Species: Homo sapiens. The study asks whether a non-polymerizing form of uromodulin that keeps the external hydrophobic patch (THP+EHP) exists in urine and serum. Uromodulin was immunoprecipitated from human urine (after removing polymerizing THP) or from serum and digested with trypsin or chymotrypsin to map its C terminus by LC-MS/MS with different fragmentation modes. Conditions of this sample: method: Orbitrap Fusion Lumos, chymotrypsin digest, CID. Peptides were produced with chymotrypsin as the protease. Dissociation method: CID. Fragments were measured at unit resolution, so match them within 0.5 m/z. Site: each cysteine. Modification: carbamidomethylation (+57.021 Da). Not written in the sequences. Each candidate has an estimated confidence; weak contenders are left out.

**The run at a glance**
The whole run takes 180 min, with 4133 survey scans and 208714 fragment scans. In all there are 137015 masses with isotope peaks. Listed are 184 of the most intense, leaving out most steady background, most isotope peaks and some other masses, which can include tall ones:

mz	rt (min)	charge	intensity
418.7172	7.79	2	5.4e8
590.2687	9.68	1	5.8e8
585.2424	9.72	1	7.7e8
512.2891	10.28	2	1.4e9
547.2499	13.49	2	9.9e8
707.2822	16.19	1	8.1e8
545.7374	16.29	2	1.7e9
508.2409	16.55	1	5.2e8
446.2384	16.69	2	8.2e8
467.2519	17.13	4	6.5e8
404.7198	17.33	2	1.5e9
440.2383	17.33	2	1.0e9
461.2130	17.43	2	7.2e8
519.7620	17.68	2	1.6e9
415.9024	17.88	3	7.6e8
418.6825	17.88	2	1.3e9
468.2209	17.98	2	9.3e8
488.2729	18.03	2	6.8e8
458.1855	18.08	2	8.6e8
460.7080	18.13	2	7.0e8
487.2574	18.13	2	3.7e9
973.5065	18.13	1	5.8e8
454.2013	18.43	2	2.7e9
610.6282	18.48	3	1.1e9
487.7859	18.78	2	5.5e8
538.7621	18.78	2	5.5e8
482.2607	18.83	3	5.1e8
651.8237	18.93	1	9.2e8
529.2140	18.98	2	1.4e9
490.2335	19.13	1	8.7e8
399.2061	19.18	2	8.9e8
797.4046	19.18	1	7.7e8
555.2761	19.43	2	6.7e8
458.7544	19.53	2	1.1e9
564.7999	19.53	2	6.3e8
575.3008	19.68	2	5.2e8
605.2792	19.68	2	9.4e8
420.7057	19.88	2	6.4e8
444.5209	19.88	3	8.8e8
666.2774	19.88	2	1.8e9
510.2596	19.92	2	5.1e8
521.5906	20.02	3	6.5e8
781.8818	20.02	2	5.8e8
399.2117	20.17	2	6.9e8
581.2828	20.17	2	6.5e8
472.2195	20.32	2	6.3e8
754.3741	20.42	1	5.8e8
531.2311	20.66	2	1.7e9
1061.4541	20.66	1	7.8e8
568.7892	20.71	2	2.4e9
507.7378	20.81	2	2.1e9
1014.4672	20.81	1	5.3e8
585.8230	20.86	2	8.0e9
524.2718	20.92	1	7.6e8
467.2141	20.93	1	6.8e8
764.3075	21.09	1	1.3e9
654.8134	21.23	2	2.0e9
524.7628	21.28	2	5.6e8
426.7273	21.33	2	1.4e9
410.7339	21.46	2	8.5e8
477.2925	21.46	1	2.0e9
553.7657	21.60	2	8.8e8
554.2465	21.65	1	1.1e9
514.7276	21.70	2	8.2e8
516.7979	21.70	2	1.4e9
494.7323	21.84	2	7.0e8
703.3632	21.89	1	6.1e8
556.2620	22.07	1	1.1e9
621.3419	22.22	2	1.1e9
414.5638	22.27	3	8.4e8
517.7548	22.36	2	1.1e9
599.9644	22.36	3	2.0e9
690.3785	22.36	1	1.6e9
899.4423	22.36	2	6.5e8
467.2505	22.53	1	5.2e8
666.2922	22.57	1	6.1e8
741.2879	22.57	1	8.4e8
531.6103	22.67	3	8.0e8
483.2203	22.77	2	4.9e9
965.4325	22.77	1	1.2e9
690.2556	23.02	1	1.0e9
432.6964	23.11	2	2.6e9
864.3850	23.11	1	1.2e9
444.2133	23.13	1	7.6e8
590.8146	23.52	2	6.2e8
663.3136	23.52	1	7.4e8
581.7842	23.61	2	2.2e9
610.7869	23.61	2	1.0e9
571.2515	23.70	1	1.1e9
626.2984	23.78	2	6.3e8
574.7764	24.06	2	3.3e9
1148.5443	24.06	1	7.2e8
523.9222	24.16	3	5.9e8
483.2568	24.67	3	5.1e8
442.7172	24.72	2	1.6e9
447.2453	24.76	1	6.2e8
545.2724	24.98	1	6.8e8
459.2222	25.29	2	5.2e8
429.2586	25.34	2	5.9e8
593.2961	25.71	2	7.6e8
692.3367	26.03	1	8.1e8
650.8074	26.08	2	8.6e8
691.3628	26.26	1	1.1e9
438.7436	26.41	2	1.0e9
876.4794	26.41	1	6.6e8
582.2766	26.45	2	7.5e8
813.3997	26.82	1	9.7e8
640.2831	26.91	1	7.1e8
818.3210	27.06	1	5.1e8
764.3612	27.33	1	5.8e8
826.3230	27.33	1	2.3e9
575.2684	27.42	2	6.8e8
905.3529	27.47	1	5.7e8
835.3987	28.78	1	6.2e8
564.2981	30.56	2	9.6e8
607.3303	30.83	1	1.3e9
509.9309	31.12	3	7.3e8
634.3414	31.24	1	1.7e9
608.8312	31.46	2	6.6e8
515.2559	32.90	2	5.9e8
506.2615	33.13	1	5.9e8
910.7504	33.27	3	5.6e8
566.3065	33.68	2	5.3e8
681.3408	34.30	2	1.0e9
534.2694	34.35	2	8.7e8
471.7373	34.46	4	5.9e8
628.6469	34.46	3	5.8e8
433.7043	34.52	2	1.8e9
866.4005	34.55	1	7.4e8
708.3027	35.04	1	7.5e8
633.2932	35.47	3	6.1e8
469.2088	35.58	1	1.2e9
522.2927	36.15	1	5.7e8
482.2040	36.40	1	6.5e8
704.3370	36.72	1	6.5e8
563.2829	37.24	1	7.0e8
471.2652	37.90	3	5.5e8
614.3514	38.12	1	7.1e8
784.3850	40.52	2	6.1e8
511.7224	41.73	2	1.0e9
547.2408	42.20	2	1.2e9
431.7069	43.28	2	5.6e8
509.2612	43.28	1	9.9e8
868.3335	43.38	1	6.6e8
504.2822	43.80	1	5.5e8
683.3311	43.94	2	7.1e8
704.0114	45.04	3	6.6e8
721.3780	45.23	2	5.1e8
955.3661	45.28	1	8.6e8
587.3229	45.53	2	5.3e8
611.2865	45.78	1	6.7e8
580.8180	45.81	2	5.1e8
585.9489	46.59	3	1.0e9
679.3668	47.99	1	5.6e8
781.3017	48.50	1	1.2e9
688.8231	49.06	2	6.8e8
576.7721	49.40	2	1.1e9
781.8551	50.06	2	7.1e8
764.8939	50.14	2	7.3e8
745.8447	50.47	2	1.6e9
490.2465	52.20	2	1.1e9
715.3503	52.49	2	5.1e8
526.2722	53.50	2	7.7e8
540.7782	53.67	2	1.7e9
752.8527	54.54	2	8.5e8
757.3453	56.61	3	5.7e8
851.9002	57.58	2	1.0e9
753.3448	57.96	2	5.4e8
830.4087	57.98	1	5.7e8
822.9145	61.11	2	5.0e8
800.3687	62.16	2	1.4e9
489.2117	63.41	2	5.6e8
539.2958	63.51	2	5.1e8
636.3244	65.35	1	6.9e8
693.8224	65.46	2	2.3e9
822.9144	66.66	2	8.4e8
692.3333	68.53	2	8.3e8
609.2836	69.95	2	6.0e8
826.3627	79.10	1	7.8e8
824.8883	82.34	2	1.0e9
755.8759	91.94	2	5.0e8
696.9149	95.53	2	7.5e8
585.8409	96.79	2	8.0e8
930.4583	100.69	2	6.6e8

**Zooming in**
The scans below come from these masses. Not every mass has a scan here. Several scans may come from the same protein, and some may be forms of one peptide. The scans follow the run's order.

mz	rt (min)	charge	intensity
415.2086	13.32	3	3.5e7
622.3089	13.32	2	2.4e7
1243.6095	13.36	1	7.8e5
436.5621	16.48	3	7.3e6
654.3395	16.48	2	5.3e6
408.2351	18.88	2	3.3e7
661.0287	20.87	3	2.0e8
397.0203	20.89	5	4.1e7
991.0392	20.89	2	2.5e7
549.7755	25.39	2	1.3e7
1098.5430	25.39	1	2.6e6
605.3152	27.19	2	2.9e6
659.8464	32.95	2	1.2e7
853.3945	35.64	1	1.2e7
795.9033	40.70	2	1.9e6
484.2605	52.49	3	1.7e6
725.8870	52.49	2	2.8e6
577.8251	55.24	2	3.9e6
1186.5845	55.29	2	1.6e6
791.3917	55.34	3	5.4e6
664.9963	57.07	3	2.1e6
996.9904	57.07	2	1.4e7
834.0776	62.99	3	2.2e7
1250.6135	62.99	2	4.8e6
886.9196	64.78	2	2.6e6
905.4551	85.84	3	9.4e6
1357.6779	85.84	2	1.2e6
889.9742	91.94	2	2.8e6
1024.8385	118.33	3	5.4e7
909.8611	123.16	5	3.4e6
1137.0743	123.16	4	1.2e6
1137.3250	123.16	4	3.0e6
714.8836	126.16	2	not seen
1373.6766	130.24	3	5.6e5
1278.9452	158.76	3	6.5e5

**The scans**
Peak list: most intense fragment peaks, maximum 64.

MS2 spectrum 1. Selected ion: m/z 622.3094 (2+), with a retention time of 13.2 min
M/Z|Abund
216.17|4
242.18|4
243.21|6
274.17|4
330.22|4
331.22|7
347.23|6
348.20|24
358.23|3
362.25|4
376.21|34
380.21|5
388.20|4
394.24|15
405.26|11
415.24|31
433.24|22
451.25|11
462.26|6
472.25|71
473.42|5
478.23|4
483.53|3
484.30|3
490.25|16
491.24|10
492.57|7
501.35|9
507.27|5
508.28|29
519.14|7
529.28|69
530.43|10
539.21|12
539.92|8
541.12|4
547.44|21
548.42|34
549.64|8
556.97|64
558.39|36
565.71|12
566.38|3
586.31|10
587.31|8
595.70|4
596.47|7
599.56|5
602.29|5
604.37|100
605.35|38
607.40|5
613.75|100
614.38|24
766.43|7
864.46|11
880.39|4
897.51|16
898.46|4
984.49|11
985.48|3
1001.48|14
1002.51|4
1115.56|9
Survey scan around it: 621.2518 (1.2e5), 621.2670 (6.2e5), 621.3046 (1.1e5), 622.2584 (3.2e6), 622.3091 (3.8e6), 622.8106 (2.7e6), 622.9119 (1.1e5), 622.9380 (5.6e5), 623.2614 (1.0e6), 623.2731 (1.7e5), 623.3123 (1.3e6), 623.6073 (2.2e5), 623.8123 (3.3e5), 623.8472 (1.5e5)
Marked peaks:
- 242.18: y_2-H2O
- 330.22: y_3-NH3
- 347.23: y_3
- 362.25: b_3-H2O
- 380.21: b_3
- 478.23: y_4
- 490.25: b_4-H2O
- 501.35: y_8(2+)
- 508.28: b_4
- 556.97: b_9(2+)
- 558.39: y_9(2+)
- 607.40: y_5
- 613.75: prec-H2O(2+)
- 766.43: b_6
- 864.46: y_7
- 880.39: b_7-NH3
- 897.51: b_7
- 898.46: b_7 13C
- 984.49: b_8
- 985.48: b_8 13C
- 1001.48: y_8
- 1002.51: y_8 13C
- 1115.56: y_9
Candidates:
  KNHKEEMSQL	99%
From: Keratin, type I cytoskeletal 9 (KRT9, P35527) (or a close relative), a common contaminant

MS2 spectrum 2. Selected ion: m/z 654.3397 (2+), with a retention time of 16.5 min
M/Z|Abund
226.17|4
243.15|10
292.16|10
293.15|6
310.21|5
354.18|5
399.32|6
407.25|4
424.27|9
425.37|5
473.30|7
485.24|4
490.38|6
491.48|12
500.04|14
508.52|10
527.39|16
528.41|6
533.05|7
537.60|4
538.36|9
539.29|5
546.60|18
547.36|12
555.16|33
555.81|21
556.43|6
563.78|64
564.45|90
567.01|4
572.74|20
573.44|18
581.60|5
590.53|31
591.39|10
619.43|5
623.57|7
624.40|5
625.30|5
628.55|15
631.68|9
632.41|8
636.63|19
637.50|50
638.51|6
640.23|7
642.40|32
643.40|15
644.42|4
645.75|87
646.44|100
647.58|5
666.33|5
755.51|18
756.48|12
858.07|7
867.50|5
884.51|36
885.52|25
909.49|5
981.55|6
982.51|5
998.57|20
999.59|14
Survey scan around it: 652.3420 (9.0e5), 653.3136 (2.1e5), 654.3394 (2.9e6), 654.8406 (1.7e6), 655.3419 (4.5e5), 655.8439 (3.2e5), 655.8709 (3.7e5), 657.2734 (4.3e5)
Marked peaks:
- 226.17: b_2-NH3
- 243.15: b_2
- 292.16: y_2-H2O
- 310.21: y_2
- 399.32: b_3
- 407.25: y_3-NH3
- 424.27: y_3
- 500.04: b_8(2+)
- 527.39: b_4
- 528.41: b_4 13C
- 563.78: b_9(2+)
- 590.53: y_9(2+)
- 642.40: b_5
- 643.40: b_5 13C
- 645.75: prec-H2O(2+)
- 666.33: y_5
- 755.51: b_6
- 867.50: b_7-NH3
- 884.51: b_7
- 885.52: b_7 13C
- 909.49: y_7
- 981.55: b_8-NH3
- 982.51: b_8-NH3 13C
- 998.57: b_8
- 999.59: b_8 13C
Candidates:
  KNRKDIENQY	99%
From: Keratin, type I cytoskeletal 9 (KRT9, P35527) (or a close relative), a common contaminant

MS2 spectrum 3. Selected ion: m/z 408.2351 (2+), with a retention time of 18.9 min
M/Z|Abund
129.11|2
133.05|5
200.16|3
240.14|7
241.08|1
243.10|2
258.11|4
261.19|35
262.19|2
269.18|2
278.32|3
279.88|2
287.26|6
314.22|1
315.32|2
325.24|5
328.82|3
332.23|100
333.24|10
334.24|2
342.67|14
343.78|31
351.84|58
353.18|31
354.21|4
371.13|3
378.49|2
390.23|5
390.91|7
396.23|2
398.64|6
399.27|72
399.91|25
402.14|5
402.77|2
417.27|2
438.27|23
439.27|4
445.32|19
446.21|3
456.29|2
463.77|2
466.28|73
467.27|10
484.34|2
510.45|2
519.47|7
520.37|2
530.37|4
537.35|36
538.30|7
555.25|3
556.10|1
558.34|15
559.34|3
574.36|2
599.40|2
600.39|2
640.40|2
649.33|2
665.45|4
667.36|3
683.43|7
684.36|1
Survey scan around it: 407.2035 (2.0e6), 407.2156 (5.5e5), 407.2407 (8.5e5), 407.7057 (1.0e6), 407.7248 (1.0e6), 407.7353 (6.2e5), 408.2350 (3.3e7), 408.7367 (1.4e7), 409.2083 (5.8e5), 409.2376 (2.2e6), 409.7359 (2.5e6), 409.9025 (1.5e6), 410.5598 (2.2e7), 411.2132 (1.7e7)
Marked peaks:
- 133.05: y_1
- 240.14: b_2-H2O
- 258.11: b_2
- 261.19: y_2
- 332.23: y_3
- 343.78: y_6(2+)
- 353.18: b_3-H2O
- 371.13: b_3
- 399.27: prec-H2O(2+)
- 445.32: y_4
- 446.21: y_4 13C
- 466.28: b_4-H2O
- 484.34: b_4
- 537.35: b_5-H2O
- 555.25: b_5
- 556.10: b_5 13C
- 558.34: y_5
- 559.34: y_5 13C
- 665.45: b_6-H2O
- 683.43: b_6
- 684.36: b_6 13C
Candidates:
  EQLIAKN	99%
From: Keratin, type I cytoskeletal 9 (KRT9, P35527) (or a close relative), a common contaminant

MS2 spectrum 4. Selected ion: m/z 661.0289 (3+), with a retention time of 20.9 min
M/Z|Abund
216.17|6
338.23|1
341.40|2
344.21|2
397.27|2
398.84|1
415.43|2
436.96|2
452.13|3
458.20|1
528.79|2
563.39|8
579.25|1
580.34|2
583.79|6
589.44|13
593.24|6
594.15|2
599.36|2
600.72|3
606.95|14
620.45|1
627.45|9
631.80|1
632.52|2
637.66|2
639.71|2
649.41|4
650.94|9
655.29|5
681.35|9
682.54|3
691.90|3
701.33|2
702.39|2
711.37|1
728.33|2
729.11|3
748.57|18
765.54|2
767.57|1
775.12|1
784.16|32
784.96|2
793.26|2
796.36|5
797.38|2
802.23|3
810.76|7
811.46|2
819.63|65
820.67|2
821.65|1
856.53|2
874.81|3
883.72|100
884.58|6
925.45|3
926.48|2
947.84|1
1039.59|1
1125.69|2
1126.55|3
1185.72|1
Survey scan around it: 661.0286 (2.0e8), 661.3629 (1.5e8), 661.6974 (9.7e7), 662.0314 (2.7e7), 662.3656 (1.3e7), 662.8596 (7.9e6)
Marked peaks:
- 216.17: b_2
- 397.27: b_4-H2O
- 452.13: y_3
- 580.34: y_4
- 589.44: y_15(3+)
- 593.24: b_11(2+)
- 627.45: y_10(2+)
- 650.94: b_12(2+)
- 681.35: y_5
- 682.54: y_5 13C
- 691.90: y_11(2+)
- 728.33: b_7
- 748.57: y_12(2+)
- 784.16: y_13(2+)
- 796.36: y_6
- 797.38: y_6 13C
- 819.63: y_14(2+)
- 856.53: b_8
- 883.72: y_15(2+)
- 925.45: y_7
Candidates:
  SKKAALEKSLEDTKNRY	99%
From: Keratin, type I cytoskeletal 9 (KRT9, P35527) (or a close relative), a common contaminant

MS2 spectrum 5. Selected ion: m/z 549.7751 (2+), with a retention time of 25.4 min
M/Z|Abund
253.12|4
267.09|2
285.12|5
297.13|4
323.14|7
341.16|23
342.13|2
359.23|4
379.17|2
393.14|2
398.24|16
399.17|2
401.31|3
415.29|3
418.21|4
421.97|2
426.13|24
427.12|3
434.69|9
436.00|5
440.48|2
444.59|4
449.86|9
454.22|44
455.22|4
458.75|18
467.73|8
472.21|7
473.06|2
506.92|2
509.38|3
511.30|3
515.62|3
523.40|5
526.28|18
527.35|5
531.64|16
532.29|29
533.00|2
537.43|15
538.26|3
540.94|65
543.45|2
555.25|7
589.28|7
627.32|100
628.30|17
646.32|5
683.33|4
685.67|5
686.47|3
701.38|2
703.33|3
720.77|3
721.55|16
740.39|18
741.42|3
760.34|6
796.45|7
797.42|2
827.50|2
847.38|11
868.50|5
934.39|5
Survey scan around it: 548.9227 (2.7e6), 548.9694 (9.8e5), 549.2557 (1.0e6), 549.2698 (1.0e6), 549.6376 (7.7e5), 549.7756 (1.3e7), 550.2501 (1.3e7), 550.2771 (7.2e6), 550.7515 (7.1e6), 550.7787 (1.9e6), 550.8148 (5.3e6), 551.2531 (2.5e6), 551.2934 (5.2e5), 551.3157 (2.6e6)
Marked peaks:
- 267.09: y_2-H2O
- 285.12: y_2
- 341.16: b_3-H2O
- 359.23: b_3
- 398.24: y_3
- 399.17: y_3 13C
- 434.69: y_7(2+)
- 454.22: b_4-H2O
- 472.21: b_4
- 473.06: b_4 13C
- 526.28: y_4
- 527.35: y_4 13C
- 540.94: prec-H2O(2+)
- 555.25: b_5-H2O
- 627.32: y_5
- 628.30: y_5 13C
- 683.33: b_6-H2O
- 701.38: b_6
- 740.39: y_6
- 741.42: y_6 13C
- 796.45: b_7-H2O
- 868.50: y_7
Candidates:
  ETQITQIEH	99%
From: Keratin, type I cytoskeletal 9 (KRT9, P35527) (or a close relative), a common contaminant

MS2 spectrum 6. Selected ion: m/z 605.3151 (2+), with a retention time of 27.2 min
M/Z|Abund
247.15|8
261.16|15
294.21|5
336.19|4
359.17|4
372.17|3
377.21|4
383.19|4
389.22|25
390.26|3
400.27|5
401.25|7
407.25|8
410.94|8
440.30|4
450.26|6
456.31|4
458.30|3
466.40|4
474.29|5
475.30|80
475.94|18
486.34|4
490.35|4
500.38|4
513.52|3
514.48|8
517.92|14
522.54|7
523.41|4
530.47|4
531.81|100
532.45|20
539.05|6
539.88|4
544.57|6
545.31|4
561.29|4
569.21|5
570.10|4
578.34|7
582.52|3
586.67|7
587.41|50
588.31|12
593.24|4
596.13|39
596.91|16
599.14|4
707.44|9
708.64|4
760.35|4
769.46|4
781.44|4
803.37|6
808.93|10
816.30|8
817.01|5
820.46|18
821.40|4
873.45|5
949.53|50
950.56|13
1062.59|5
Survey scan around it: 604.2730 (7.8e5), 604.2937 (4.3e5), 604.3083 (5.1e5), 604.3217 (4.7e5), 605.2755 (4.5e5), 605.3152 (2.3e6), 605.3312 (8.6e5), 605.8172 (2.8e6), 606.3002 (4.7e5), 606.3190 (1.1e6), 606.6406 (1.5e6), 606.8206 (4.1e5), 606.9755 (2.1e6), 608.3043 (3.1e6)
Marked peaks:
- 261.16: y_2
- 294.21: b_2
- 372.17: y_3-H2O
- 450.26: b_4
- 475.30: b_8(2+)
- 531.81: b_9(2+)
- 561.29: b_5-NH3
- 578.34: b_5
- 596.13: prec-H2O(2+)
- 707.44: b_6
- 760.35: y_6
- 803.37: b_7-NH3
- 820.46: b_7
- 821.40: b_7 13C
- 949.53: b_8
- 950.56: b_8 13C
- 1062.59: b_9
Candidates:
  RHGVQELEIE	99%
From: Keratin, type I cytoskeletal 9 (KRT9, P35527) (or a close relative), a common contaminant

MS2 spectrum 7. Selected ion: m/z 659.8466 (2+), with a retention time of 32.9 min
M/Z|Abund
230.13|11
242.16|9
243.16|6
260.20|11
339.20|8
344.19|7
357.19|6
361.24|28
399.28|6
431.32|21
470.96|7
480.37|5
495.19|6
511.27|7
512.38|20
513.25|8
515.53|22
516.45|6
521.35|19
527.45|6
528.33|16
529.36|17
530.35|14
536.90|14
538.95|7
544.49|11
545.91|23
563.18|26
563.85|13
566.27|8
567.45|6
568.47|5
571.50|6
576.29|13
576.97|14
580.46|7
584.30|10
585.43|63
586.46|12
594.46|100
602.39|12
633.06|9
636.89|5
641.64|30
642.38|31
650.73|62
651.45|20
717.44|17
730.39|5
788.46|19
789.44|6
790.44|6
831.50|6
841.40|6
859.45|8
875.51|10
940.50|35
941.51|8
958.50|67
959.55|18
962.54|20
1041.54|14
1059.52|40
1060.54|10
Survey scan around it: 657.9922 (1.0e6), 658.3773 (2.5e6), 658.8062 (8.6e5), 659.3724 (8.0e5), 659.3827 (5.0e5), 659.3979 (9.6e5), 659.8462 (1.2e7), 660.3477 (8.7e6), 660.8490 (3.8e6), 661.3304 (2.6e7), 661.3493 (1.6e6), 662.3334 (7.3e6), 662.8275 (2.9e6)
Marked peaks:
- 242.16: y_2-H2O
- 260.20: y_2
- 339.20: b_3-H2O
- 344.19: y_3-NH3
- 357.19: b_3
- 361.24: y_3
- 545.91: y_10(2+)
- 584.30: b_6-H2O
- 594.46: b_11(2+)
- 602.39: b_6
- 650.73: prec-H2O(2+)
- 717.44: y_6
- 730.39: b_7
- 788.46: y_7
- 789.44: y_7 13C
- 831.50: a_8
- 841.40: b_8-H2O
- 859.45: b_8
- 875.51: y_8
- 940.50: b_9-H2O
- 958.50: b_9
- 959.55: b_9 13C
- 962.54: y_9
- 1041.54: b_10-H2O
- 1059.52: b_10
- 1060.54: b_10 13C
Candidates:
  EVQSSAKEVTQL	99%
From: Keratin, type I cytoskeletal 9 (KRT9, P35527) (or a close relative), a common contaminant

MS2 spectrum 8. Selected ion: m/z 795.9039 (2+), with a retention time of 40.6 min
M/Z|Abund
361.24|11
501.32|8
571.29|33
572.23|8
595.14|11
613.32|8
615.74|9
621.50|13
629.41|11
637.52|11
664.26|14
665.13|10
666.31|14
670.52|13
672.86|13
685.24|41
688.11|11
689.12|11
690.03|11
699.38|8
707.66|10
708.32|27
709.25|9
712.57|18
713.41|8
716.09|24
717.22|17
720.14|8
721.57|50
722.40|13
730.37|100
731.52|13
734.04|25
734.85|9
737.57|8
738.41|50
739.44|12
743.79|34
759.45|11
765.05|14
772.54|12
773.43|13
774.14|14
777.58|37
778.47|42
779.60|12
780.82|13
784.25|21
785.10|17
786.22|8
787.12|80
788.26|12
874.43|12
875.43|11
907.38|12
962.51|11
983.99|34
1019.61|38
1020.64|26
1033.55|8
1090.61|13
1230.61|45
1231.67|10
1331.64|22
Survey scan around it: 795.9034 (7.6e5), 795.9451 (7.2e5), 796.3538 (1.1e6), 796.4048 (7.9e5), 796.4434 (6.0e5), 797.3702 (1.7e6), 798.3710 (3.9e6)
Compared with scan 7, the neutral mass is about 272.11 Da heavier. Shared peaks include that scan's y_3 and y_9. Shifted by that mass, divided by the ion's charge: scan 7's b_3 to 629.41 (b_6 here), b_6 to 874.43 (b_9 here), b_9 to 1230.61 (b_12 here), b_10 to 1331.64 (b_13 here), b_11(2+) to 730.37 (b_14(2+) here).
Marked peaks:
- 361.24: y_3
- 501.32: b_5
- 629.41: b_6
- 699.38: y_6-H2O or b_7-NH3
- 716.09: b_7
- 730.37: b_14(2+)
- 787.12: prec-H2O(2+)
- 874.43: b_9
- 962.51: y_9
- 1090.61: y_10
- 1230.61: b_12
- 1231.67: b_12 13C
- 1331.64: b_13
Candidates:
  SGQEVQSSAKEVTQL	99%
From: Keratin, type I cytoskeletal 9 (KRT9, P35527) (or a close relative), a common contaminant

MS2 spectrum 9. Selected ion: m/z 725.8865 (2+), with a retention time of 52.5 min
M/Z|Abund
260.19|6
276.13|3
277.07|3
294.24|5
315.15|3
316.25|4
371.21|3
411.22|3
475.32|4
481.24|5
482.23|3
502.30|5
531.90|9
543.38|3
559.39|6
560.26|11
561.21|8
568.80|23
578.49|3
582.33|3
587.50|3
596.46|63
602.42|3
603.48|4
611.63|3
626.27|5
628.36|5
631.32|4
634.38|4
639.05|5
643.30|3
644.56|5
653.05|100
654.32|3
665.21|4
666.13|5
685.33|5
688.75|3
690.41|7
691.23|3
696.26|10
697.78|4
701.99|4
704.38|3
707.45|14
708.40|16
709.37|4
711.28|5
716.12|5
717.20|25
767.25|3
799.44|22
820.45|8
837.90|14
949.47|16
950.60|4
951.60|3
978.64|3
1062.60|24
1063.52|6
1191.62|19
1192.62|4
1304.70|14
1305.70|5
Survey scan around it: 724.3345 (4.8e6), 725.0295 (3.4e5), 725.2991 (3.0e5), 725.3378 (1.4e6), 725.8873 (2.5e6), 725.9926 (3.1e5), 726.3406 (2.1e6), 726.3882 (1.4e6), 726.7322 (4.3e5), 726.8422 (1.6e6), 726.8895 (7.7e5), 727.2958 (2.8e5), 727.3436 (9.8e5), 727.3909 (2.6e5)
Against scan 6, this peptide measures about 241.14 Da heavier. Recurring here: scan 6's b_2, b_6, b_7, b_8, b_9 and b_9(2+). Shifted by that mass: that scan's y_2 to 502.30 (y_4 here).
Marked peaks:
- 260.19: y_2
- 276.13: b_2-H2O
- 294.24: b_2
- 371.21: y_3-H2O
- 502.30: y_4
- 531.90: b_9(2+)
- 560.26: b_5-H2O
- 596.46: b_10(2+)
- 631.32: y_5
- 653.05: b_11(2+)
- 690.41: b_6-NH3
- 691.23: b_6-NH3 13C
- 707.45: b_6
- 717.20: prec-H2O(2+)
- 820.45: b_7
- 949.47: b_8
- 950.60: b_8 13C
- 1062.60: b_9
- 1063.52: b_9 13C
- 1191.62: b_10
- 1192.62: b_10 13C
- 1304.70: b_11
- 1305.70: b_11 13C
Candidates:
  RHGVQELEIELQ	99%
From: Keratin, type I cytoskeletal 9 (KRT9, P35527) (or a close relative), a common contaminant

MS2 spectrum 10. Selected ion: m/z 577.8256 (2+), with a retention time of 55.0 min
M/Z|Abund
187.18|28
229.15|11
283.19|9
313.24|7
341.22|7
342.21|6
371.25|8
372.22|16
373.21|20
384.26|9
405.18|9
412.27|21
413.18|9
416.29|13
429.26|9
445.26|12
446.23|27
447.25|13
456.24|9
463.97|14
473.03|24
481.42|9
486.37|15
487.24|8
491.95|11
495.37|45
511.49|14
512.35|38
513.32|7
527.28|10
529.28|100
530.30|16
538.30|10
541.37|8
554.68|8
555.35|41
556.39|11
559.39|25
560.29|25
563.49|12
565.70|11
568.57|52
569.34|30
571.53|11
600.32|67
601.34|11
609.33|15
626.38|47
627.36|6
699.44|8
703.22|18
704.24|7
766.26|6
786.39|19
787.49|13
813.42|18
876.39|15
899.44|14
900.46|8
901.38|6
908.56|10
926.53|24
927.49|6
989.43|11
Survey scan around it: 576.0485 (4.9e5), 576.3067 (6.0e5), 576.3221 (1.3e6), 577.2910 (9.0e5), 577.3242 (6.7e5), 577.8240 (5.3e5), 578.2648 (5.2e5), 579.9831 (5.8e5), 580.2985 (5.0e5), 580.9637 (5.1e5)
Marked peaks:
- 229.15: b_2
- 341.22: y_7-H2O(2+)
- 342.21: b_3
- 456.24: b_4
- 463.97: y_9(2+)
- 512.35: b_10(2+)
- 527.28: a_5
- 529.28: y_5
- 530.30: y_5 13C
- 538.30: b_5-NH3
- 555.35: b_5
- 556.39: b_5 13C
- 568.57: prec-H2O(2+)
- 600.32: y_6
- 601.34: y_6 13C
- 609.33: b_6-NH3
- 626.38: b_6
- 627.36: b_6 13C
- 699.44: y_7
- 813.42: y_8
- 908.56: b_9
- 926.53: y_9
- 927.49: y_9 13C
Candidates:
  VEINVAPGKDL	99%
From: Keratin, type I cytoskeletal 9 (KRT9, P35527) (or a close relative), a common contaminant

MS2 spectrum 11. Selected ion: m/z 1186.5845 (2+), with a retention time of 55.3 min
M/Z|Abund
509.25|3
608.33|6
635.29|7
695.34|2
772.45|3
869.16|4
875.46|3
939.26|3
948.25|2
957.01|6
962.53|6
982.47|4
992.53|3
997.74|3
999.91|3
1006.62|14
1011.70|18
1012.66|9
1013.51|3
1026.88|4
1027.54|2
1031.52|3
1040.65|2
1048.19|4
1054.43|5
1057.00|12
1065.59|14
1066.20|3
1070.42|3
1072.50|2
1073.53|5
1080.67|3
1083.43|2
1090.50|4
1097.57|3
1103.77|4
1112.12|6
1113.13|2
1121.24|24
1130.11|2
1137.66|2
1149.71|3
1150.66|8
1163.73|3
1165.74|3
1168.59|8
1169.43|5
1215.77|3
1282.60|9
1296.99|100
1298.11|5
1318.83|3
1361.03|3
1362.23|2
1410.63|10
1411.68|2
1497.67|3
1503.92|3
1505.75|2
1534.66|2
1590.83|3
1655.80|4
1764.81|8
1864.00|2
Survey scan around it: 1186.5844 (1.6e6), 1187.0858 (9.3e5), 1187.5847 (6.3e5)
Against scan 8, this peptide measures about 781.36 Da heavier. Recurring here: that scan's y_9 and y_10. Moved by the same mass: scan 8's b_5 to 1282.60 (b_12 here), b_6 to 1410.63 (b_13 here), b_7 to 1497.67 (b_14 here), b_9 to 1655.80 (b_16 here).
Marked peaks:
- 509.25: b_4
- 608.33: b_5
- 695.34: b_6
- 875.46: y_8
- 962.53: y_9
- 1006.62: b_19(2+)
- 1054.43: b_10
- 1057.00: b_20(2+) or y_20-H2O(2+)
- 1065.59: y_20(2+)
- 1072.50: y_10-H2O
- 1073.53: y_10-NH3
- 1090.50: y_10
- 1121.24: b_21(2+) or y_21-H2O(2+)
- 1130.11: y_21(2+)
- 1282.60: b_12
- 1410.63: b_13
- 1411.68: b_13 13C
- 1497.67: b_14
- 1590.83: y_15
- 1655.80: b_16
- 1764.81: y_17
- 1864.00: y_18
Candidates:
  IEHEVSSSGQEVQSSAKEVTQL	99%
From: Keratin, type I cytoskeletal 9 (KRT9, P35527) (or a close relative), a common contaminant

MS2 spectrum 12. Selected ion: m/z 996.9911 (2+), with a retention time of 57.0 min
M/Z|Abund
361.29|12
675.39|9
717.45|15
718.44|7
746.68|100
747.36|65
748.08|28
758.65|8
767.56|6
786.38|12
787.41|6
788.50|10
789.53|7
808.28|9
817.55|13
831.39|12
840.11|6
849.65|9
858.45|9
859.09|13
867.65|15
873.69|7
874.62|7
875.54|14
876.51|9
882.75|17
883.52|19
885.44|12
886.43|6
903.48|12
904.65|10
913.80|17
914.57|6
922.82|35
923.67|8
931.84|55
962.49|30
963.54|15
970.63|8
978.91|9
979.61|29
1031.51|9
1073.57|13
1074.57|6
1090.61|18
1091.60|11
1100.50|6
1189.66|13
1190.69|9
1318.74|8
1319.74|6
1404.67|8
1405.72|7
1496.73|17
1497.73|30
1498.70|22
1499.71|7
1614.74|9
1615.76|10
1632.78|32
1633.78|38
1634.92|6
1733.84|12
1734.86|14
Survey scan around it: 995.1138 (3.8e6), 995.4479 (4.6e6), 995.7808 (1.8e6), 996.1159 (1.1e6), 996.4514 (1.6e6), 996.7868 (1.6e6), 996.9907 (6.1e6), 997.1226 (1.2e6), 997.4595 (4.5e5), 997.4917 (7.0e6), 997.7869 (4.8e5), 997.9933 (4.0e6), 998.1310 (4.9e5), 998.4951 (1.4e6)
Compared with scan 11, this peptide measures about 379.19 Da lighter. Recurring here: scan 11's y_8, y_9 and y_10. Shifted by that mass: scan 11's b_10 to 675.39 (b_7 here), b_12 to 903.48 (b_9 here), b_13 to 1031.51 (b_10 here).
Marked peaks:
- 361.29: y_3
- 675.39: b_7
- 717.45: y_6
- 718.44: y_6 13C
- 767.56: b_15(2+)
- 786.38: b_8-H2O
- 788.50: y_7
- 858.45: y_8-NH3
- 867.65: b_17(2+)
- 875.54: y_8
- 876.51: y_8 13C
- 885.44: b_9-H2O
- 903.48: b_9
- 962.49: y_9
- 963.54: y_9 13C
- 1031.51: b_10
- 1073.57: y_10-NH3
- 1074.57: y_10-NH3 13C
- 1090.61: y_10
- 1091.60: y_10 13C
- 1100.50: b_11-H2O
- 1189.66: y_11
- 1190.69: y_11 13C
- 1318.74: y_12
- 1319.74: y_12 13C
- 1404.67: b_14
- 1405.72: b_14 13C
- 1614.74: b_16-H2O
- 1615.76: b_16-NH3
- 1632.78: b_16
- 1633.78: b_16 13C
- 1733.84: b_17
- 1734.86: b_17 13C
Candidates:
  EVSSSGQEVQSSAKEVTQL	99%
From: Keratin, type I cytoskeletal 9 (KRT9, P35527) (or a close relative), a common contaminant

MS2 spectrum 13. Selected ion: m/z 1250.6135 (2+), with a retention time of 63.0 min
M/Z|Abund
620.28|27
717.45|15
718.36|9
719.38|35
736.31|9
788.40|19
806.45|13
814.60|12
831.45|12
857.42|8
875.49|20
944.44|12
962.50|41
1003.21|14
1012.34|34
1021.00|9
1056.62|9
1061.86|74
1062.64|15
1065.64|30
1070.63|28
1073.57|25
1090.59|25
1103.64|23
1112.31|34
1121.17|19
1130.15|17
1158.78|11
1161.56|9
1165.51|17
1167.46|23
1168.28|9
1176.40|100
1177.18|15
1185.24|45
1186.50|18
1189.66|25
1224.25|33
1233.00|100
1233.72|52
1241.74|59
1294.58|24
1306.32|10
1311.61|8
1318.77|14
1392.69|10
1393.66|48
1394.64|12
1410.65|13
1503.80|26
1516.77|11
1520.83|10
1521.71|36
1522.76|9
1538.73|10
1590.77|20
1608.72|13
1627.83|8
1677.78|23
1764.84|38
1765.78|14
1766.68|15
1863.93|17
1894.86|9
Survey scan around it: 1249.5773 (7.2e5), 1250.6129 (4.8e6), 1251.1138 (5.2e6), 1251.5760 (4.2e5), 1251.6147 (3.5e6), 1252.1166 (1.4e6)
Relative to scan 11, the neutral mass is about 128.06 Da heavier. Shared peaks include scan 11's y_8, y_9, y_10, y_15, y_17, y_18, y_20(2+) and y_21(2+). Shifted by that mass, divided by the ion's charge: scan 11's b_5 to 736.31 (b_6 here), b_12 to 1410.65 (b_13 here), b_13 to 1538.73 (b_14 here), b_19(2+) to 1070.63 (b_20(2+) here).
Marked peaks:
- 620.28: b_5-NH3
- 717.45: y_6
- 719.38: b_6-NH3
- 736.31: b_6
- 788.40: y_7
- 806.45: b_7-NH3
- 875.49: y_8
- 944.44: y_9-H2O
- 962.50: y_9
- 1021.00: b_19(2+)
- 1065.64: y_20(2+)
- 1070.63: b_20(2+)
- 1073.57: y_10-NH3
- 1090.59: y_10
- 1121.17: b_21(2+) or y_21-H2O(2+)
- 1130.15: y_21(2+)
- 1165.51: b_11-NH3
- 1185.24: b_22(2+)
- 1186.50: y_22(2+)
- 1189.66: y_11
- 1241.74: prec-H2O(2+)
- 1294.58: b_12-NH3
- 1311.61: b_12
- 1318.77: y_12
- 1392.69: b_13-H2O
- 1393.66: b_13-NH3
- 1394.64: b_13-NH3 13C
- 1410.65: b_13
- 1503.80: y_14
- 1521.71: b_14-NH3
- 1522.76: b_14-NH3 13C
- 1538.73: b_14
- 1590.77: y_15
- 1608.72: b_15-NH3
- 1677.78: y_16
- 1764.84: y_17
- 1863.93: y_18
- 1894.86: b_18-NH3
Candidates:
  QIEHEVSSSGQEVQSSAKEVTQL	99%
From: Keratin, type I cytoskeletal 9 (KRT9, P35527) (or a close relative), a common contaminant

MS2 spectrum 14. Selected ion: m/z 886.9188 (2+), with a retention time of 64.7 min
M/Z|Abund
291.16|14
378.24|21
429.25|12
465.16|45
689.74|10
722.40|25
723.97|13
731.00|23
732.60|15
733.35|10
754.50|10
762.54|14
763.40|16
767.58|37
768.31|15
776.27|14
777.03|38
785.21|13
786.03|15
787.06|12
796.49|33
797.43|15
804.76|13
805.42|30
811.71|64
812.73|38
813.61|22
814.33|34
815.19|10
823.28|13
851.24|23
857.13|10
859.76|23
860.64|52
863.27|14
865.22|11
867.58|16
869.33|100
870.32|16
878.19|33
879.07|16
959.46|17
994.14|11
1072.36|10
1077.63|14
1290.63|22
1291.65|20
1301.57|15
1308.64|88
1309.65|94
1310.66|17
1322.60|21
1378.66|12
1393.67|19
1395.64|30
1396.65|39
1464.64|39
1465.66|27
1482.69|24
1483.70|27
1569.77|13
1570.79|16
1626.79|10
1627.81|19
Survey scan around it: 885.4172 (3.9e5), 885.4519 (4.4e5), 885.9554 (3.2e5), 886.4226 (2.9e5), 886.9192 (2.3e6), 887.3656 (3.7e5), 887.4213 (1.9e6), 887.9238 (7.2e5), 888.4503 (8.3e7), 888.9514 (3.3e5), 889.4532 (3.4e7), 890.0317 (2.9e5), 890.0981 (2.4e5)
Against scan 5, this peptide measures about 674.29 Da heavier. Shifted by that mass: that scan's y_2 to 959.46 (y_9 here), y_3 to 1072.36 (y_10 here), y_5 to 1301.57 (y_12 here).
Marked peaks:
- 291.16: y_3
- 378.24: y_4
- 465.16: y_5
- 796.49: b_7-H2O
- 814.33: b_7
- 815.19: b_7 13C
- 878.19: prec-H2O(2+)
- 959.46: y_9
- 1072.36: y_10
- 1290.63: b_11-H2O
- 1291.65: b_11-H2O 13C
- 1301.57: y_12
- 1308.64: b_11
- 1378.66: b_12-NH3
- 1395.64: b_12
- 1464.64: b_13-H2O
- 1482.69: b_13
- 1483.70: b_13 13C
- 1569.77: b_14
- 1570.79: b_14 13C
- 1626.79: b_15
Candidates:
  ETQITQIEHEVSSSGQ	99%
From: Keratin, type I cytoskeletal 9 (KRT9, P35527) (or a close relative), a common contaminant

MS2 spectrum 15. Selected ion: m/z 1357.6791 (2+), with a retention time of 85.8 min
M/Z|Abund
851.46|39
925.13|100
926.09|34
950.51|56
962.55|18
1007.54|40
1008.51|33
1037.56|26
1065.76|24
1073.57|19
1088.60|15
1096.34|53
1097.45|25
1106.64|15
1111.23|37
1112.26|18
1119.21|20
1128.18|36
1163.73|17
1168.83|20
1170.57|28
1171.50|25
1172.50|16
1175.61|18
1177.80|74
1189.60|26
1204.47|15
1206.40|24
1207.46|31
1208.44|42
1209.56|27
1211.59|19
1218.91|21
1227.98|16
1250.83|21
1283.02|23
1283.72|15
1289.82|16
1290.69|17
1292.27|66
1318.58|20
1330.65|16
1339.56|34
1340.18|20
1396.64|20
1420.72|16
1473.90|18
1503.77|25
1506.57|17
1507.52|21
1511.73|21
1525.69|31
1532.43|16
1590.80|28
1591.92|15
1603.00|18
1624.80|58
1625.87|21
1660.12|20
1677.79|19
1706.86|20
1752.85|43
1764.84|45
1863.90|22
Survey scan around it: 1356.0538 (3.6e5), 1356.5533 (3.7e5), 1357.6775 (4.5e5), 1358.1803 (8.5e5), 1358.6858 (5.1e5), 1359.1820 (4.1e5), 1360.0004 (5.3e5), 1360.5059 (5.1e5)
Compared with scan 13, the neutral mass is about 214.13 Da heavier. Shared peaks include that scan's y_11, y_12, y_14, y_15, y_16, y_17, y_18 and y_20(2+). Shifted by that mass, divided by the ion's charge: that scan's b_6 to 950.51 (b_8 here), b_12 to 1525.69 (b_14 here), b_13 to 1624.80 (b_15 here), b_14 to 1752.85 (b_16 here), b_19(2+) to 1128.18 (b_21(2+) here).
Marked peaks:
- 851.46: b_7
- 950.51: b_8
- 962.55: y_9
- 1037.56: b_9
- 1065.76: y_20(2+)
- 1073.57: y_10-NH3
- 1106.64: b_10-H2O
- 1128.18: b_21(2+)
- 1177.80: b_22(2+) or y_22-H2O(2+)
- 1189.60: y_11
- 1211.59: b_11
- 1250.83: y_23(2+)
- 1292.27: b_24(2+) or y_24-H2O(2+)
- 1318.58: y_12
- 1396.64: b_13
- 1503.77: y_14
- 1525.69: b_14
- 1590.80: y_15
- 1591.92: y_15 13C
- 1624.80: b_15
- 1625.87: b_15 13C
- 1677.79: y_16
- 1752.85: b_16
- 1764.84: y_17
- 1863.90: y_18
Candidates:
  ITQIEHEVSSSGQEVQSSAKEVTQL	99%
From: Keratin, type I cytoskeletal 9 (KRT9, P35527) (or a close relative), a common contaminant

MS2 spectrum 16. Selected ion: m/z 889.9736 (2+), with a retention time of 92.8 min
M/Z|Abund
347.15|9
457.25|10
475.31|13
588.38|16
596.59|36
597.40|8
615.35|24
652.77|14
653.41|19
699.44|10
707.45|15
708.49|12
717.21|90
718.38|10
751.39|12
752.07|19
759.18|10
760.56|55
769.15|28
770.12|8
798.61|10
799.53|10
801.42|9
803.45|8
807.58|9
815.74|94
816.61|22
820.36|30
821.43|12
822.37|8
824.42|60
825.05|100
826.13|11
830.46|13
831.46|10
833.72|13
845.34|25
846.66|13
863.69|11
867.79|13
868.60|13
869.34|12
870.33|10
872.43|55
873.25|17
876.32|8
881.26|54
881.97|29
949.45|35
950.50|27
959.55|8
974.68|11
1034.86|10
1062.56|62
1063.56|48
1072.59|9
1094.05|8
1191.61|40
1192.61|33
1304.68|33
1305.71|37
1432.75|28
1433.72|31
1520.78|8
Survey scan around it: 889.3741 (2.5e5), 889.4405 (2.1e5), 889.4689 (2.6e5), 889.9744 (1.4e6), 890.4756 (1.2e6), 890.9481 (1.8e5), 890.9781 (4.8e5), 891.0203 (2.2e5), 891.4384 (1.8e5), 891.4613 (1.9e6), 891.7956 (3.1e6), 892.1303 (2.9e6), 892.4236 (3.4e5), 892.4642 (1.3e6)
Relative to scan 9, the neutral mass is about 328.17 Da heavier. The peaks in common include that scan's b_6, b_7, b_8, b_9, b_10, b_10(2+) and b_11. Shifted by that mass: that scan's y_2 to 588.38 (y_5 here), y_4 to 830.46 (y_7 here), y_5 to 959.55 (y_8 here).
Marked peaks:
- 347.15: y_3
- 457.25: y_4-H2O
- 475.31: y_4
- 588.38: y_5
- 596.59: b_10(2+)
- 699.44: y_6-H2O
- 707.45: b_6
- 717.21: y_6 or b_12(2+)
- 760.56: b_13(2+)
- 803.45: b_7-NH3
- 820.36: b_7
- 821.43: b_7 13C
- 824.42: b_14(2+)
- 830.46: y_7
- 881.26: prec-H2O(2+)
- 949.45: b_8
- 959.55: y_8
- 1062.56: b_9
- 1063.56: b_9 13C
- 1072.59: y_9
- 1191.61: b_10
- 1192.61: b_10 13C
- 1304.68: b_11
- 1432.75: b_12
Candidates:
  RHGVQELEIELQSQL	99%
From: Keratin, type I cytoskeletal 9 (KRT9, P35527) (or a close relative), a common contaminant

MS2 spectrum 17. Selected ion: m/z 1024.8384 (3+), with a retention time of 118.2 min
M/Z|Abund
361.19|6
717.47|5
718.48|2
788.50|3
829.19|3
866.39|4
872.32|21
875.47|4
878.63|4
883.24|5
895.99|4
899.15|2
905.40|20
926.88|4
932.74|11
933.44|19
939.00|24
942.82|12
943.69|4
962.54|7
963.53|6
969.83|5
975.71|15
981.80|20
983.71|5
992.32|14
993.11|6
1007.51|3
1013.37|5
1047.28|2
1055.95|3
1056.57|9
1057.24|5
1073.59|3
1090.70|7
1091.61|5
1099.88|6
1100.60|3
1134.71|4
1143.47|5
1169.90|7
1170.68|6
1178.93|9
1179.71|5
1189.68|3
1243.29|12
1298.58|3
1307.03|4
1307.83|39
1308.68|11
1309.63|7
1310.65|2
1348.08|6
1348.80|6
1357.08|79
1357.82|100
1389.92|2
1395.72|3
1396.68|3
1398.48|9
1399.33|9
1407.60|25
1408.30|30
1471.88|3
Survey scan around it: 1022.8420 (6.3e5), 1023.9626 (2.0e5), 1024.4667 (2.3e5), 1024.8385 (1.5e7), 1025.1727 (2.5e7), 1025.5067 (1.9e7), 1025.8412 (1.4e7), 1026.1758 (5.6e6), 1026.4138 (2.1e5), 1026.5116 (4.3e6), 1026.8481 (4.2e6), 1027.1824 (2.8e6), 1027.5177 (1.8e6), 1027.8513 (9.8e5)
Compared with scan 15, this peptide measures about 358.15 Da heavier. Shared peaks include scan 15's y_9 and y_11. Shifted by that mass: that scan's b_9 to 1395.72 (b_12 here).
Marked peaks:
- 361.19: y_3
- 717.47: y_6
- 718.48: y_6 13C
- 788.50: y_7
- 875.47: y_8
- 883.24: y_17(2+)
- 932.74: y_18(2+)
- 933.44: b_17-H2O(2+)
- 942.82: b_17(2+)
- 962.54: y_9
- 992.32: b_18(2+)
- 1055.95: b_19(2+)
- 1073.59: y_10-NH3
- 1178.93: b_22(2+)
- 1189.68: y_11
- 1357.08: b_25(2+)
- 1357.82: y_25(2+)
- 1395.72: b_12
- 1396.68: b_12 13C
- 1398.48: b_26-H2O(2+)
- 1407.60: b_26(2+)
Candidates:
  ETQITQIEHEVSSSGQEVQSSAKEVTQL	99%
From: Keratin, type I cytoskeletal 9 (KRT9, P35527) (or a close relative), a common contaminant

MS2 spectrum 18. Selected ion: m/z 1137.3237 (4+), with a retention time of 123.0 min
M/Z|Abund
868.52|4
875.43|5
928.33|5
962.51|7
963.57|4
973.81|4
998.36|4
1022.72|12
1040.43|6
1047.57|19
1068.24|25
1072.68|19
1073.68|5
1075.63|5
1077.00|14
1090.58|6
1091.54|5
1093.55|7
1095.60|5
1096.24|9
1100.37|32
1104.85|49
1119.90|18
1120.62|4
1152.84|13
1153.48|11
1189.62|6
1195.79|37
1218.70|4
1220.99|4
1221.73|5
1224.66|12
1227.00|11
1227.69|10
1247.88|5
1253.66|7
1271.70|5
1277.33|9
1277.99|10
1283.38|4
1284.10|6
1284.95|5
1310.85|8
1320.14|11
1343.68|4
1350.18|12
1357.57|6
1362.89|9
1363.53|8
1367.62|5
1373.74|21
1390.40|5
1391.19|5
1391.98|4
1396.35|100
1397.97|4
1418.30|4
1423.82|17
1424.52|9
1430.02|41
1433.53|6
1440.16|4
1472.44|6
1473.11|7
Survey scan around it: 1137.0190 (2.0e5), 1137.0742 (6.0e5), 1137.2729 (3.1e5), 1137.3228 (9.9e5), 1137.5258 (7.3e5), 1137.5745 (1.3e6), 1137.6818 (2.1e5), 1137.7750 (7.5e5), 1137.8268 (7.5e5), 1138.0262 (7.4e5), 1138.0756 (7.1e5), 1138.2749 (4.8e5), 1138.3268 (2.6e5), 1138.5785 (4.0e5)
Marked peaks:
- 875.43: y_8
- 962.51: y_9
- 963.57: y_9 13C
- 1090.58: y_10
- 1119.90: b_29(3+)
- 1152.84: b_30(3+)
- 1189.62: y_11
- 1224.66: b_32(3+)
- 1277.33: b_21(2+)
- 1310.85: b_11
- 1362.89: b_36(3+)
- 1373.74: y_36(3+)
Candidates:
  IAKNRKDIENQYETQITQIEHEVSSSGQEVQSSAKEVTQL as its M+1 isotope	85%
From: Keratin, type I cytoskeletal 9 (KRT9, P35527) (or a close relative), a common contaminant

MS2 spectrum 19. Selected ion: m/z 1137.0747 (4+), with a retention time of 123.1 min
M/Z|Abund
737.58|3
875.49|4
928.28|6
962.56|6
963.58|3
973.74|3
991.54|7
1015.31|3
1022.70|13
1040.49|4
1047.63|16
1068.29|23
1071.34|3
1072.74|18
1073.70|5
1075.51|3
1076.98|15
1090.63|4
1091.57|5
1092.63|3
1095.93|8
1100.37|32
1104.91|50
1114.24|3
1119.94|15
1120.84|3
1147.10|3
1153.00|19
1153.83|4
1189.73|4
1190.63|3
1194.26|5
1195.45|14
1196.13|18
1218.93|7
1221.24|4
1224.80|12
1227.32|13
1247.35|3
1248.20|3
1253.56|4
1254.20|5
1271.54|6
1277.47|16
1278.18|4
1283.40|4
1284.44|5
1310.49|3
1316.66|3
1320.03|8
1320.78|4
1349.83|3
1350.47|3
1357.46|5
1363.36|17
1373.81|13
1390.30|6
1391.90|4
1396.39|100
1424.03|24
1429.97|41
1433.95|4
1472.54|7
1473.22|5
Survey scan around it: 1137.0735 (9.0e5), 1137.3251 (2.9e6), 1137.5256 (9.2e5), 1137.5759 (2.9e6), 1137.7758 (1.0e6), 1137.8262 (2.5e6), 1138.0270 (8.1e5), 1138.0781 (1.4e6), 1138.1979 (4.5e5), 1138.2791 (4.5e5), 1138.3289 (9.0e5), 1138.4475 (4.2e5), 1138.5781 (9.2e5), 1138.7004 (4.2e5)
Against scan 17, this peptide measures about 1472.78 Da heavier. The peaks in common include scan 17's y_8, y_9 and y_11.
Marked peaks:
- 875.49: y_8
- 962.56: y_9
- 963.58: y_9 13C
- 1076.98: b_28(3+)
- 1090.63: y_10
- 1119.94: b_29(3+)
- 1153.00: b_30(3+)
- 1189.73: y_11
- 1190.63: y_11 13C
- 1195.45: b_31(3+)
- 1277.47: b_21(2+)
- 1373.81: y_36(3+)
Candidates:
  IAKNRKDIENQYETQITQIEHEVSSSGQEVQSSAKEVTQL	90%
From: Keratin, type I cytoskeletal 9 (KRT9, P35527) (or a close relative), a common contaminant

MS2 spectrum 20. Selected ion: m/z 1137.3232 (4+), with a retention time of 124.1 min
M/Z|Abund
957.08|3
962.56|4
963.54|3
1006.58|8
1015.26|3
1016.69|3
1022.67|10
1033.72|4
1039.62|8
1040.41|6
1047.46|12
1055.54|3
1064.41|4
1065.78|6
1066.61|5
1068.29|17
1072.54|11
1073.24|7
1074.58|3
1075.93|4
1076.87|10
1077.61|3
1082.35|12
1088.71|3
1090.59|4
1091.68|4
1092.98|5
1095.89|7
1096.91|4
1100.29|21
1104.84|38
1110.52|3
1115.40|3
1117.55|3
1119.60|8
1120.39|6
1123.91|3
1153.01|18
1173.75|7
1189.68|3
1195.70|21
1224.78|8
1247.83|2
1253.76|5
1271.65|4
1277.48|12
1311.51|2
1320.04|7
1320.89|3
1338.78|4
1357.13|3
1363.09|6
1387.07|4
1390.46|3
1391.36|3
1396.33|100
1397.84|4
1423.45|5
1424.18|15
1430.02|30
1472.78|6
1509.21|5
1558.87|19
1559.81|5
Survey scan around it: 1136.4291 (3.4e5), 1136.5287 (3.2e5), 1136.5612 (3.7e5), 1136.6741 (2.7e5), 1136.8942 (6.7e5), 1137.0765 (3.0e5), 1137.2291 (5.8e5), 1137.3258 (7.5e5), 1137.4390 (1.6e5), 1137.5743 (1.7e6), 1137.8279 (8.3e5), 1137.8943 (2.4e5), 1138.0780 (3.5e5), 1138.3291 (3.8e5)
Marked peaks:
- 962.56: y_9
- 1072.54: y_10-H2O
- 1076.87: b_28(3+)
- 1090.59: y_10
- 1153.01: b_30(3+)
- 1189.68: y_11
- 1195.70: b_31(3+)
- 1277.48: b_21(2+)
Candidates:
  IAKNRKDIENQYETQITQIEHEVSSSGQEVQSSAKEVTQL as its M+1 isotope	55%
  IAKNRKDIEN[Deamidated]QYETQITQIEHEVSSSGQEVQSSAKEVTQL	10%
  IAKN[Deamidated]RKDIENQYETQITQIEHEVSSSGQEVQSSAKEVTQL	10%
From: Keratin, type I cytoskeletal 9 (KRT9, P35527) (or a close relative), a common contaminant, if the peptide is right

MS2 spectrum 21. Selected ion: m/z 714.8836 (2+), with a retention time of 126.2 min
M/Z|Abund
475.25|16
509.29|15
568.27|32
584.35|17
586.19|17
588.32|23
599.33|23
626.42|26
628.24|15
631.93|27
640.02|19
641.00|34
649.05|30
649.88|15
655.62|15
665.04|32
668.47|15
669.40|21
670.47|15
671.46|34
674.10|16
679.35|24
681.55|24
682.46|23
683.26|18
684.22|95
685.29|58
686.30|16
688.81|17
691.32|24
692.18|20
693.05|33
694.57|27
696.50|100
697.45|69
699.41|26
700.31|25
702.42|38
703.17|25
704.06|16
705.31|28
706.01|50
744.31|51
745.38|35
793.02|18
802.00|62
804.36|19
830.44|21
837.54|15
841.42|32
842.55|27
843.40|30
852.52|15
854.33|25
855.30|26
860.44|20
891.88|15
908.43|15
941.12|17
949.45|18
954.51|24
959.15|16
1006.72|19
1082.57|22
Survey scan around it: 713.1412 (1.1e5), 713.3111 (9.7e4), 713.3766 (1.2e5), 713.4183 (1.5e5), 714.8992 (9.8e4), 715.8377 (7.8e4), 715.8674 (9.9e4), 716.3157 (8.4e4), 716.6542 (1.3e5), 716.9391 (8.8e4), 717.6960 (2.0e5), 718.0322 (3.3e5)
Marked peaks:
- 475.25: y_4
- 588.32: y_5
- 599.33: b_5
- 706.01: prec-H2O(2+)
- 830.44: y_7
- 841.42: b_7
- 954.51: b_8
- 1082.57: b_9
Candidates:
  VQELEIELQSQL	30%
From: Keratin, type I cytoskeletal 9 (KRT9, P35527) (or a close relative), a common contaminant, if the peptide is right

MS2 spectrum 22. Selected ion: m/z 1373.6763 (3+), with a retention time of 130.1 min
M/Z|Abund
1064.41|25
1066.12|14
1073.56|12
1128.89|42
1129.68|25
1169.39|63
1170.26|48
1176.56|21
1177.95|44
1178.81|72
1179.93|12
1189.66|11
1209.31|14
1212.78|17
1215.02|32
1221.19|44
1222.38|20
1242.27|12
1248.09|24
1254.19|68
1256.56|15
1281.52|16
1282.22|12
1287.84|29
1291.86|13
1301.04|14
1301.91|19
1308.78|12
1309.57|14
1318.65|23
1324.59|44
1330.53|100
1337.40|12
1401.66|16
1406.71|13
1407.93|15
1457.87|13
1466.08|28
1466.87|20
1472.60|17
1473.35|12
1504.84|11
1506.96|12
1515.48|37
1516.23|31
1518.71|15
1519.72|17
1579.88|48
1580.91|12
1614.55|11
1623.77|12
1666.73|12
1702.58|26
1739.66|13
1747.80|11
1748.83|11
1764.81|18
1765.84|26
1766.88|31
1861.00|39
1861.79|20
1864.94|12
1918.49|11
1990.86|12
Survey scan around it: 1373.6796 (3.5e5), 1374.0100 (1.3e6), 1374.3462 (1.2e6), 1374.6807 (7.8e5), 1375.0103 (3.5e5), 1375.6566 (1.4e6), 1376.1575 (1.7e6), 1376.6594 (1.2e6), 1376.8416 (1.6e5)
Relative to scan 17, the neutral mass is about 1046.51 Da heavier. The peaks in common include that scan's y_11. Shifted by that mass, divided by the ion's charge: scan 17's b_17(2+) to 1466.08 (b_25(2+) here), b_18(2+) to 1515.48 (b_26(2+) here).
Marked peaks:
- 1128.89: b_18(2+)
- 1176.56: b_9
- 1177.95: b_19(2+) or b_31(3+)
- 1189.66: y_11
- 1212.78: b_20-H2O(2+)
- 1301.04: y_24(2+)
- 1308.78: b_22(2+)
- 1318.65: y_12
- 1337.40: b_23(2+)
- 1401.66: b_24(2+)
- 1466.08: b_25(2+)
- 1472.60: y_27(2+)
- 1515.48: b_26(2+)
- 1518.71: b_12
- 1519.72: b_12 13C
- 1666.73: b_29(2+)
- 1739.66: y_31(2+)
- 1747.80: b_14 or y_17-NH3
- 1764.81: y_17
- 1765.84: b_31(2+)
- 1861.00: b_15
Candidates:
  RKDIENQYETQITQIEHEVSSSGQEVQSSAKEVTQL	90%
From: Keratin, type I cytoskeletal 9 (KRT9, P35527) (or a close relative), a common contaminant

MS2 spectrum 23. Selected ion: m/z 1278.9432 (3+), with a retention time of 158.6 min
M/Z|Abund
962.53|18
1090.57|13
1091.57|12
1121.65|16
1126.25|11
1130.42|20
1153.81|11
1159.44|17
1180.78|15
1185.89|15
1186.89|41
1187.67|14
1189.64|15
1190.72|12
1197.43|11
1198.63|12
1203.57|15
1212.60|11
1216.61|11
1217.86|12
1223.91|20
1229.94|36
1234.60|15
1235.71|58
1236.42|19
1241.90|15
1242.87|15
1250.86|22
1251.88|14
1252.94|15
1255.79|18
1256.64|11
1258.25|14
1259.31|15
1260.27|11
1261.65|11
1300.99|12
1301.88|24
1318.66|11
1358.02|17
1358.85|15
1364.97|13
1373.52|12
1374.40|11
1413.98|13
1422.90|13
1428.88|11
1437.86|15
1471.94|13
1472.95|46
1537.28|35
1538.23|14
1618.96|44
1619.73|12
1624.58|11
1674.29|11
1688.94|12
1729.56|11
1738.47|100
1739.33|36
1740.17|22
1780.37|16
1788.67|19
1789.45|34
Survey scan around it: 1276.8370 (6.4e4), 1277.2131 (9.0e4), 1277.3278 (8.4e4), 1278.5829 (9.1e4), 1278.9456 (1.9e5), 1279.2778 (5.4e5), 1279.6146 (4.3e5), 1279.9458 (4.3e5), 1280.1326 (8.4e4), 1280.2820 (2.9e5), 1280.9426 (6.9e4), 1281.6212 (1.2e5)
Against scan 22, this peptide measures about 284.20 Da lighter. Recurring here: that scan's y_11 and y_12. Moved by the same mass, divided by the ion's charge: scan 22's b_12 to 1234.60 (b_10 here), b_24(2+) to 1259.31 (b_22(2+) here), b_26(2+) to 1373.52 (b_24(2+) here).
Marked peaks:
- 962.53: y_9
- 1090.57: y_10
- 1130.42: y_21(2+)
- 1186.89: y_22(2+)
- 1189.64: y_11
- 1190.72: y_11 13C
- 1216.61: b_10-H2O
- 1234.60: b_10
- 1235.71: b_33(3+)
- 1250.86: y_23(2+)
- 1259.31: b_22(2+)
- 1318.66: y_12
- 1358.02: y_25(2+)
- 1373.52: b_24(2+)
- 1788.67: b_32(2+)
Candidates:
  DIENQYETQITQIEHEVSSSGQEVQSSAKEVTQL	90%
From: Keratin, type I cytoskeletal 9 (KRT9, P35527) (or a close relative), a common contaminant

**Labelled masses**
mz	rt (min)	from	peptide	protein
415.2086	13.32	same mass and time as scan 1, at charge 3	KNHKEEMSQL	KRT9 (or a close relative), a contaminant
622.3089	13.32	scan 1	KNHKEEMSQL	KRT9 (or a close relative), a contaminant
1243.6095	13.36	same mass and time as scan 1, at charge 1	KNHKEEMSQL	KRT9 (or a close relative), a contaminant
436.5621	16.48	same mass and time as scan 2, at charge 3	KNRKDIENQY	KRT9 (or a close relative), a contaminant
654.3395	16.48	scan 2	KNRKDIENQY	KRT9 (or a close relative), a contaminant
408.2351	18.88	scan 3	EQLIAKN	KRT9 (or a close relative), a contaminant
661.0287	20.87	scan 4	SKKAALEKSLEDTKNRY	KRT9 (or a close relative), a contaminant
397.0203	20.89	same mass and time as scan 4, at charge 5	SKKAALEKSLEDTKNRY	KRT9 (or a close relative), a contaminant
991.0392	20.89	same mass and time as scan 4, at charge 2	SKKAALEKSLEDTKNRY	KRT9 (or a close relative), a contaminant
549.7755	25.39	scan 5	ETQITQIEH	KRT9 (or a close relative), a contaminant
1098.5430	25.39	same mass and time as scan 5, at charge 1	ETQITQIEH	KRT9 (or a close relative), a contaminant
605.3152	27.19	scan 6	RHGVQELEIE	KRT9 (or a close relative), a contaminant
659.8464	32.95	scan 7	EVQSSAKEVTQL	KRT9 (or a close relative), a contaminant
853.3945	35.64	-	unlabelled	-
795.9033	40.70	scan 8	SGQEVQSSAKEVTQL	KRT9 (or a close relative), a contaminant
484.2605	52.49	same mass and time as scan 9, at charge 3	RHGVQELEIELQ	KRT9 (or a close relative), a contaminant
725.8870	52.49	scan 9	RHGVQELEIELQ	KRT9 (or a close relative), a contaminant
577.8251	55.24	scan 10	VEINVAPGKDL	KRT9 (or a close relative), a contaminant
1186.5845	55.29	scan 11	IEHEVSSSGQEVQSSAKEVTQL	KRT9 (or a close relative), a contaminant
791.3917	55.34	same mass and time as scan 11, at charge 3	IEHEVSSSGQEVQSSAKEVTQL	KRT9 (or a close relative), a contaminant
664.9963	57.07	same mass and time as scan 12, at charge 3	EVSSSGQEVQSSAKEVTQL	KRT9 (or a close relative), a contaminant
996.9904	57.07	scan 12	EVSSSGQEVQSSAKEVTQL	KRT9 (or a close relative), a contaminant
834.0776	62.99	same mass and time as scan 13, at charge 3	QIEHEVSSSGQEVQSSAKEVTQL	KRT9 (or a close relative), a contaminant
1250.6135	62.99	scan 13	QIEHEVSSSGQEVQSSAKEVTQL	KRT9 (or a close relative), a contaminant
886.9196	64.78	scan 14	ETQITQIEHEVSSSGQ	KRT9 (or a close relative), a contaminant
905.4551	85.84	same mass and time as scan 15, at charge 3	ITQIEHEVSSSGQEVQSSAKEVTQL	KRT9 (or a close relative), a contaminant
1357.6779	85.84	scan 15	ITQIEHEVSSSGQEVQSSAKEVTQL	KRT9 (or a close relative), a contaminant
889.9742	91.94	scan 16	RHGVQELEIELQSQL	KRT9 (or a close relative), a contaminant
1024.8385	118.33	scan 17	ETQITQIEHEVSSSGQEVQSSAKEVTQL	KRT9 (or a close relative), a contaminant
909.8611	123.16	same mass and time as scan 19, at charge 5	IAKNRKDIENQYETQITQIEHEVSSSGQEVQSSAKEVTQL	KRT9 (or a close relative), a contaminant
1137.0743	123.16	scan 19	IAKNRKDIENQYETQITQIEHEVSSSGQEVQSSAKEVTQL	KRT9 (or a close relative), a contaminant
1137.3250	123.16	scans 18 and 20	IAKNRKDIENQYETQITQIEHEVSSSGQEVQSSAKEVTQL as its M+1 isotope	KRT9 (or a close relative), a contaminant
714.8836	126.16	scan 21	VQELEIELQSQL (only a guess)	KRT9 (or a close relative), a contaminant, if the peptide is right
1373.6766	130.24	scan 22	RKDIENQYETQITQIEHEVSSSGQEVQSSAKEVTQL	KRT9 (or a close relative), a contaminant
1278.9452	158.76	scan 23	DIENQYETQITQIEHEVSSSGQEVQSSAKEVTQL	KRT9 (or a close relative), a contaminant

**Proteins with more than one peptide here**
- Scans 1, 2, 3, 4, 5, 6, 7, 8, 9, 10, 11, 12, 13, 14, 15, 16, 17, 18, 19, 22 and 23: 20 peptides of Keratin, type I cytoskeletal 9 (KRT9, P35527), a common contaminant. These scans cover residues 290-299, 309-319 and 331-405 of its 623 residues. Scans 20 and 21 may belong here too.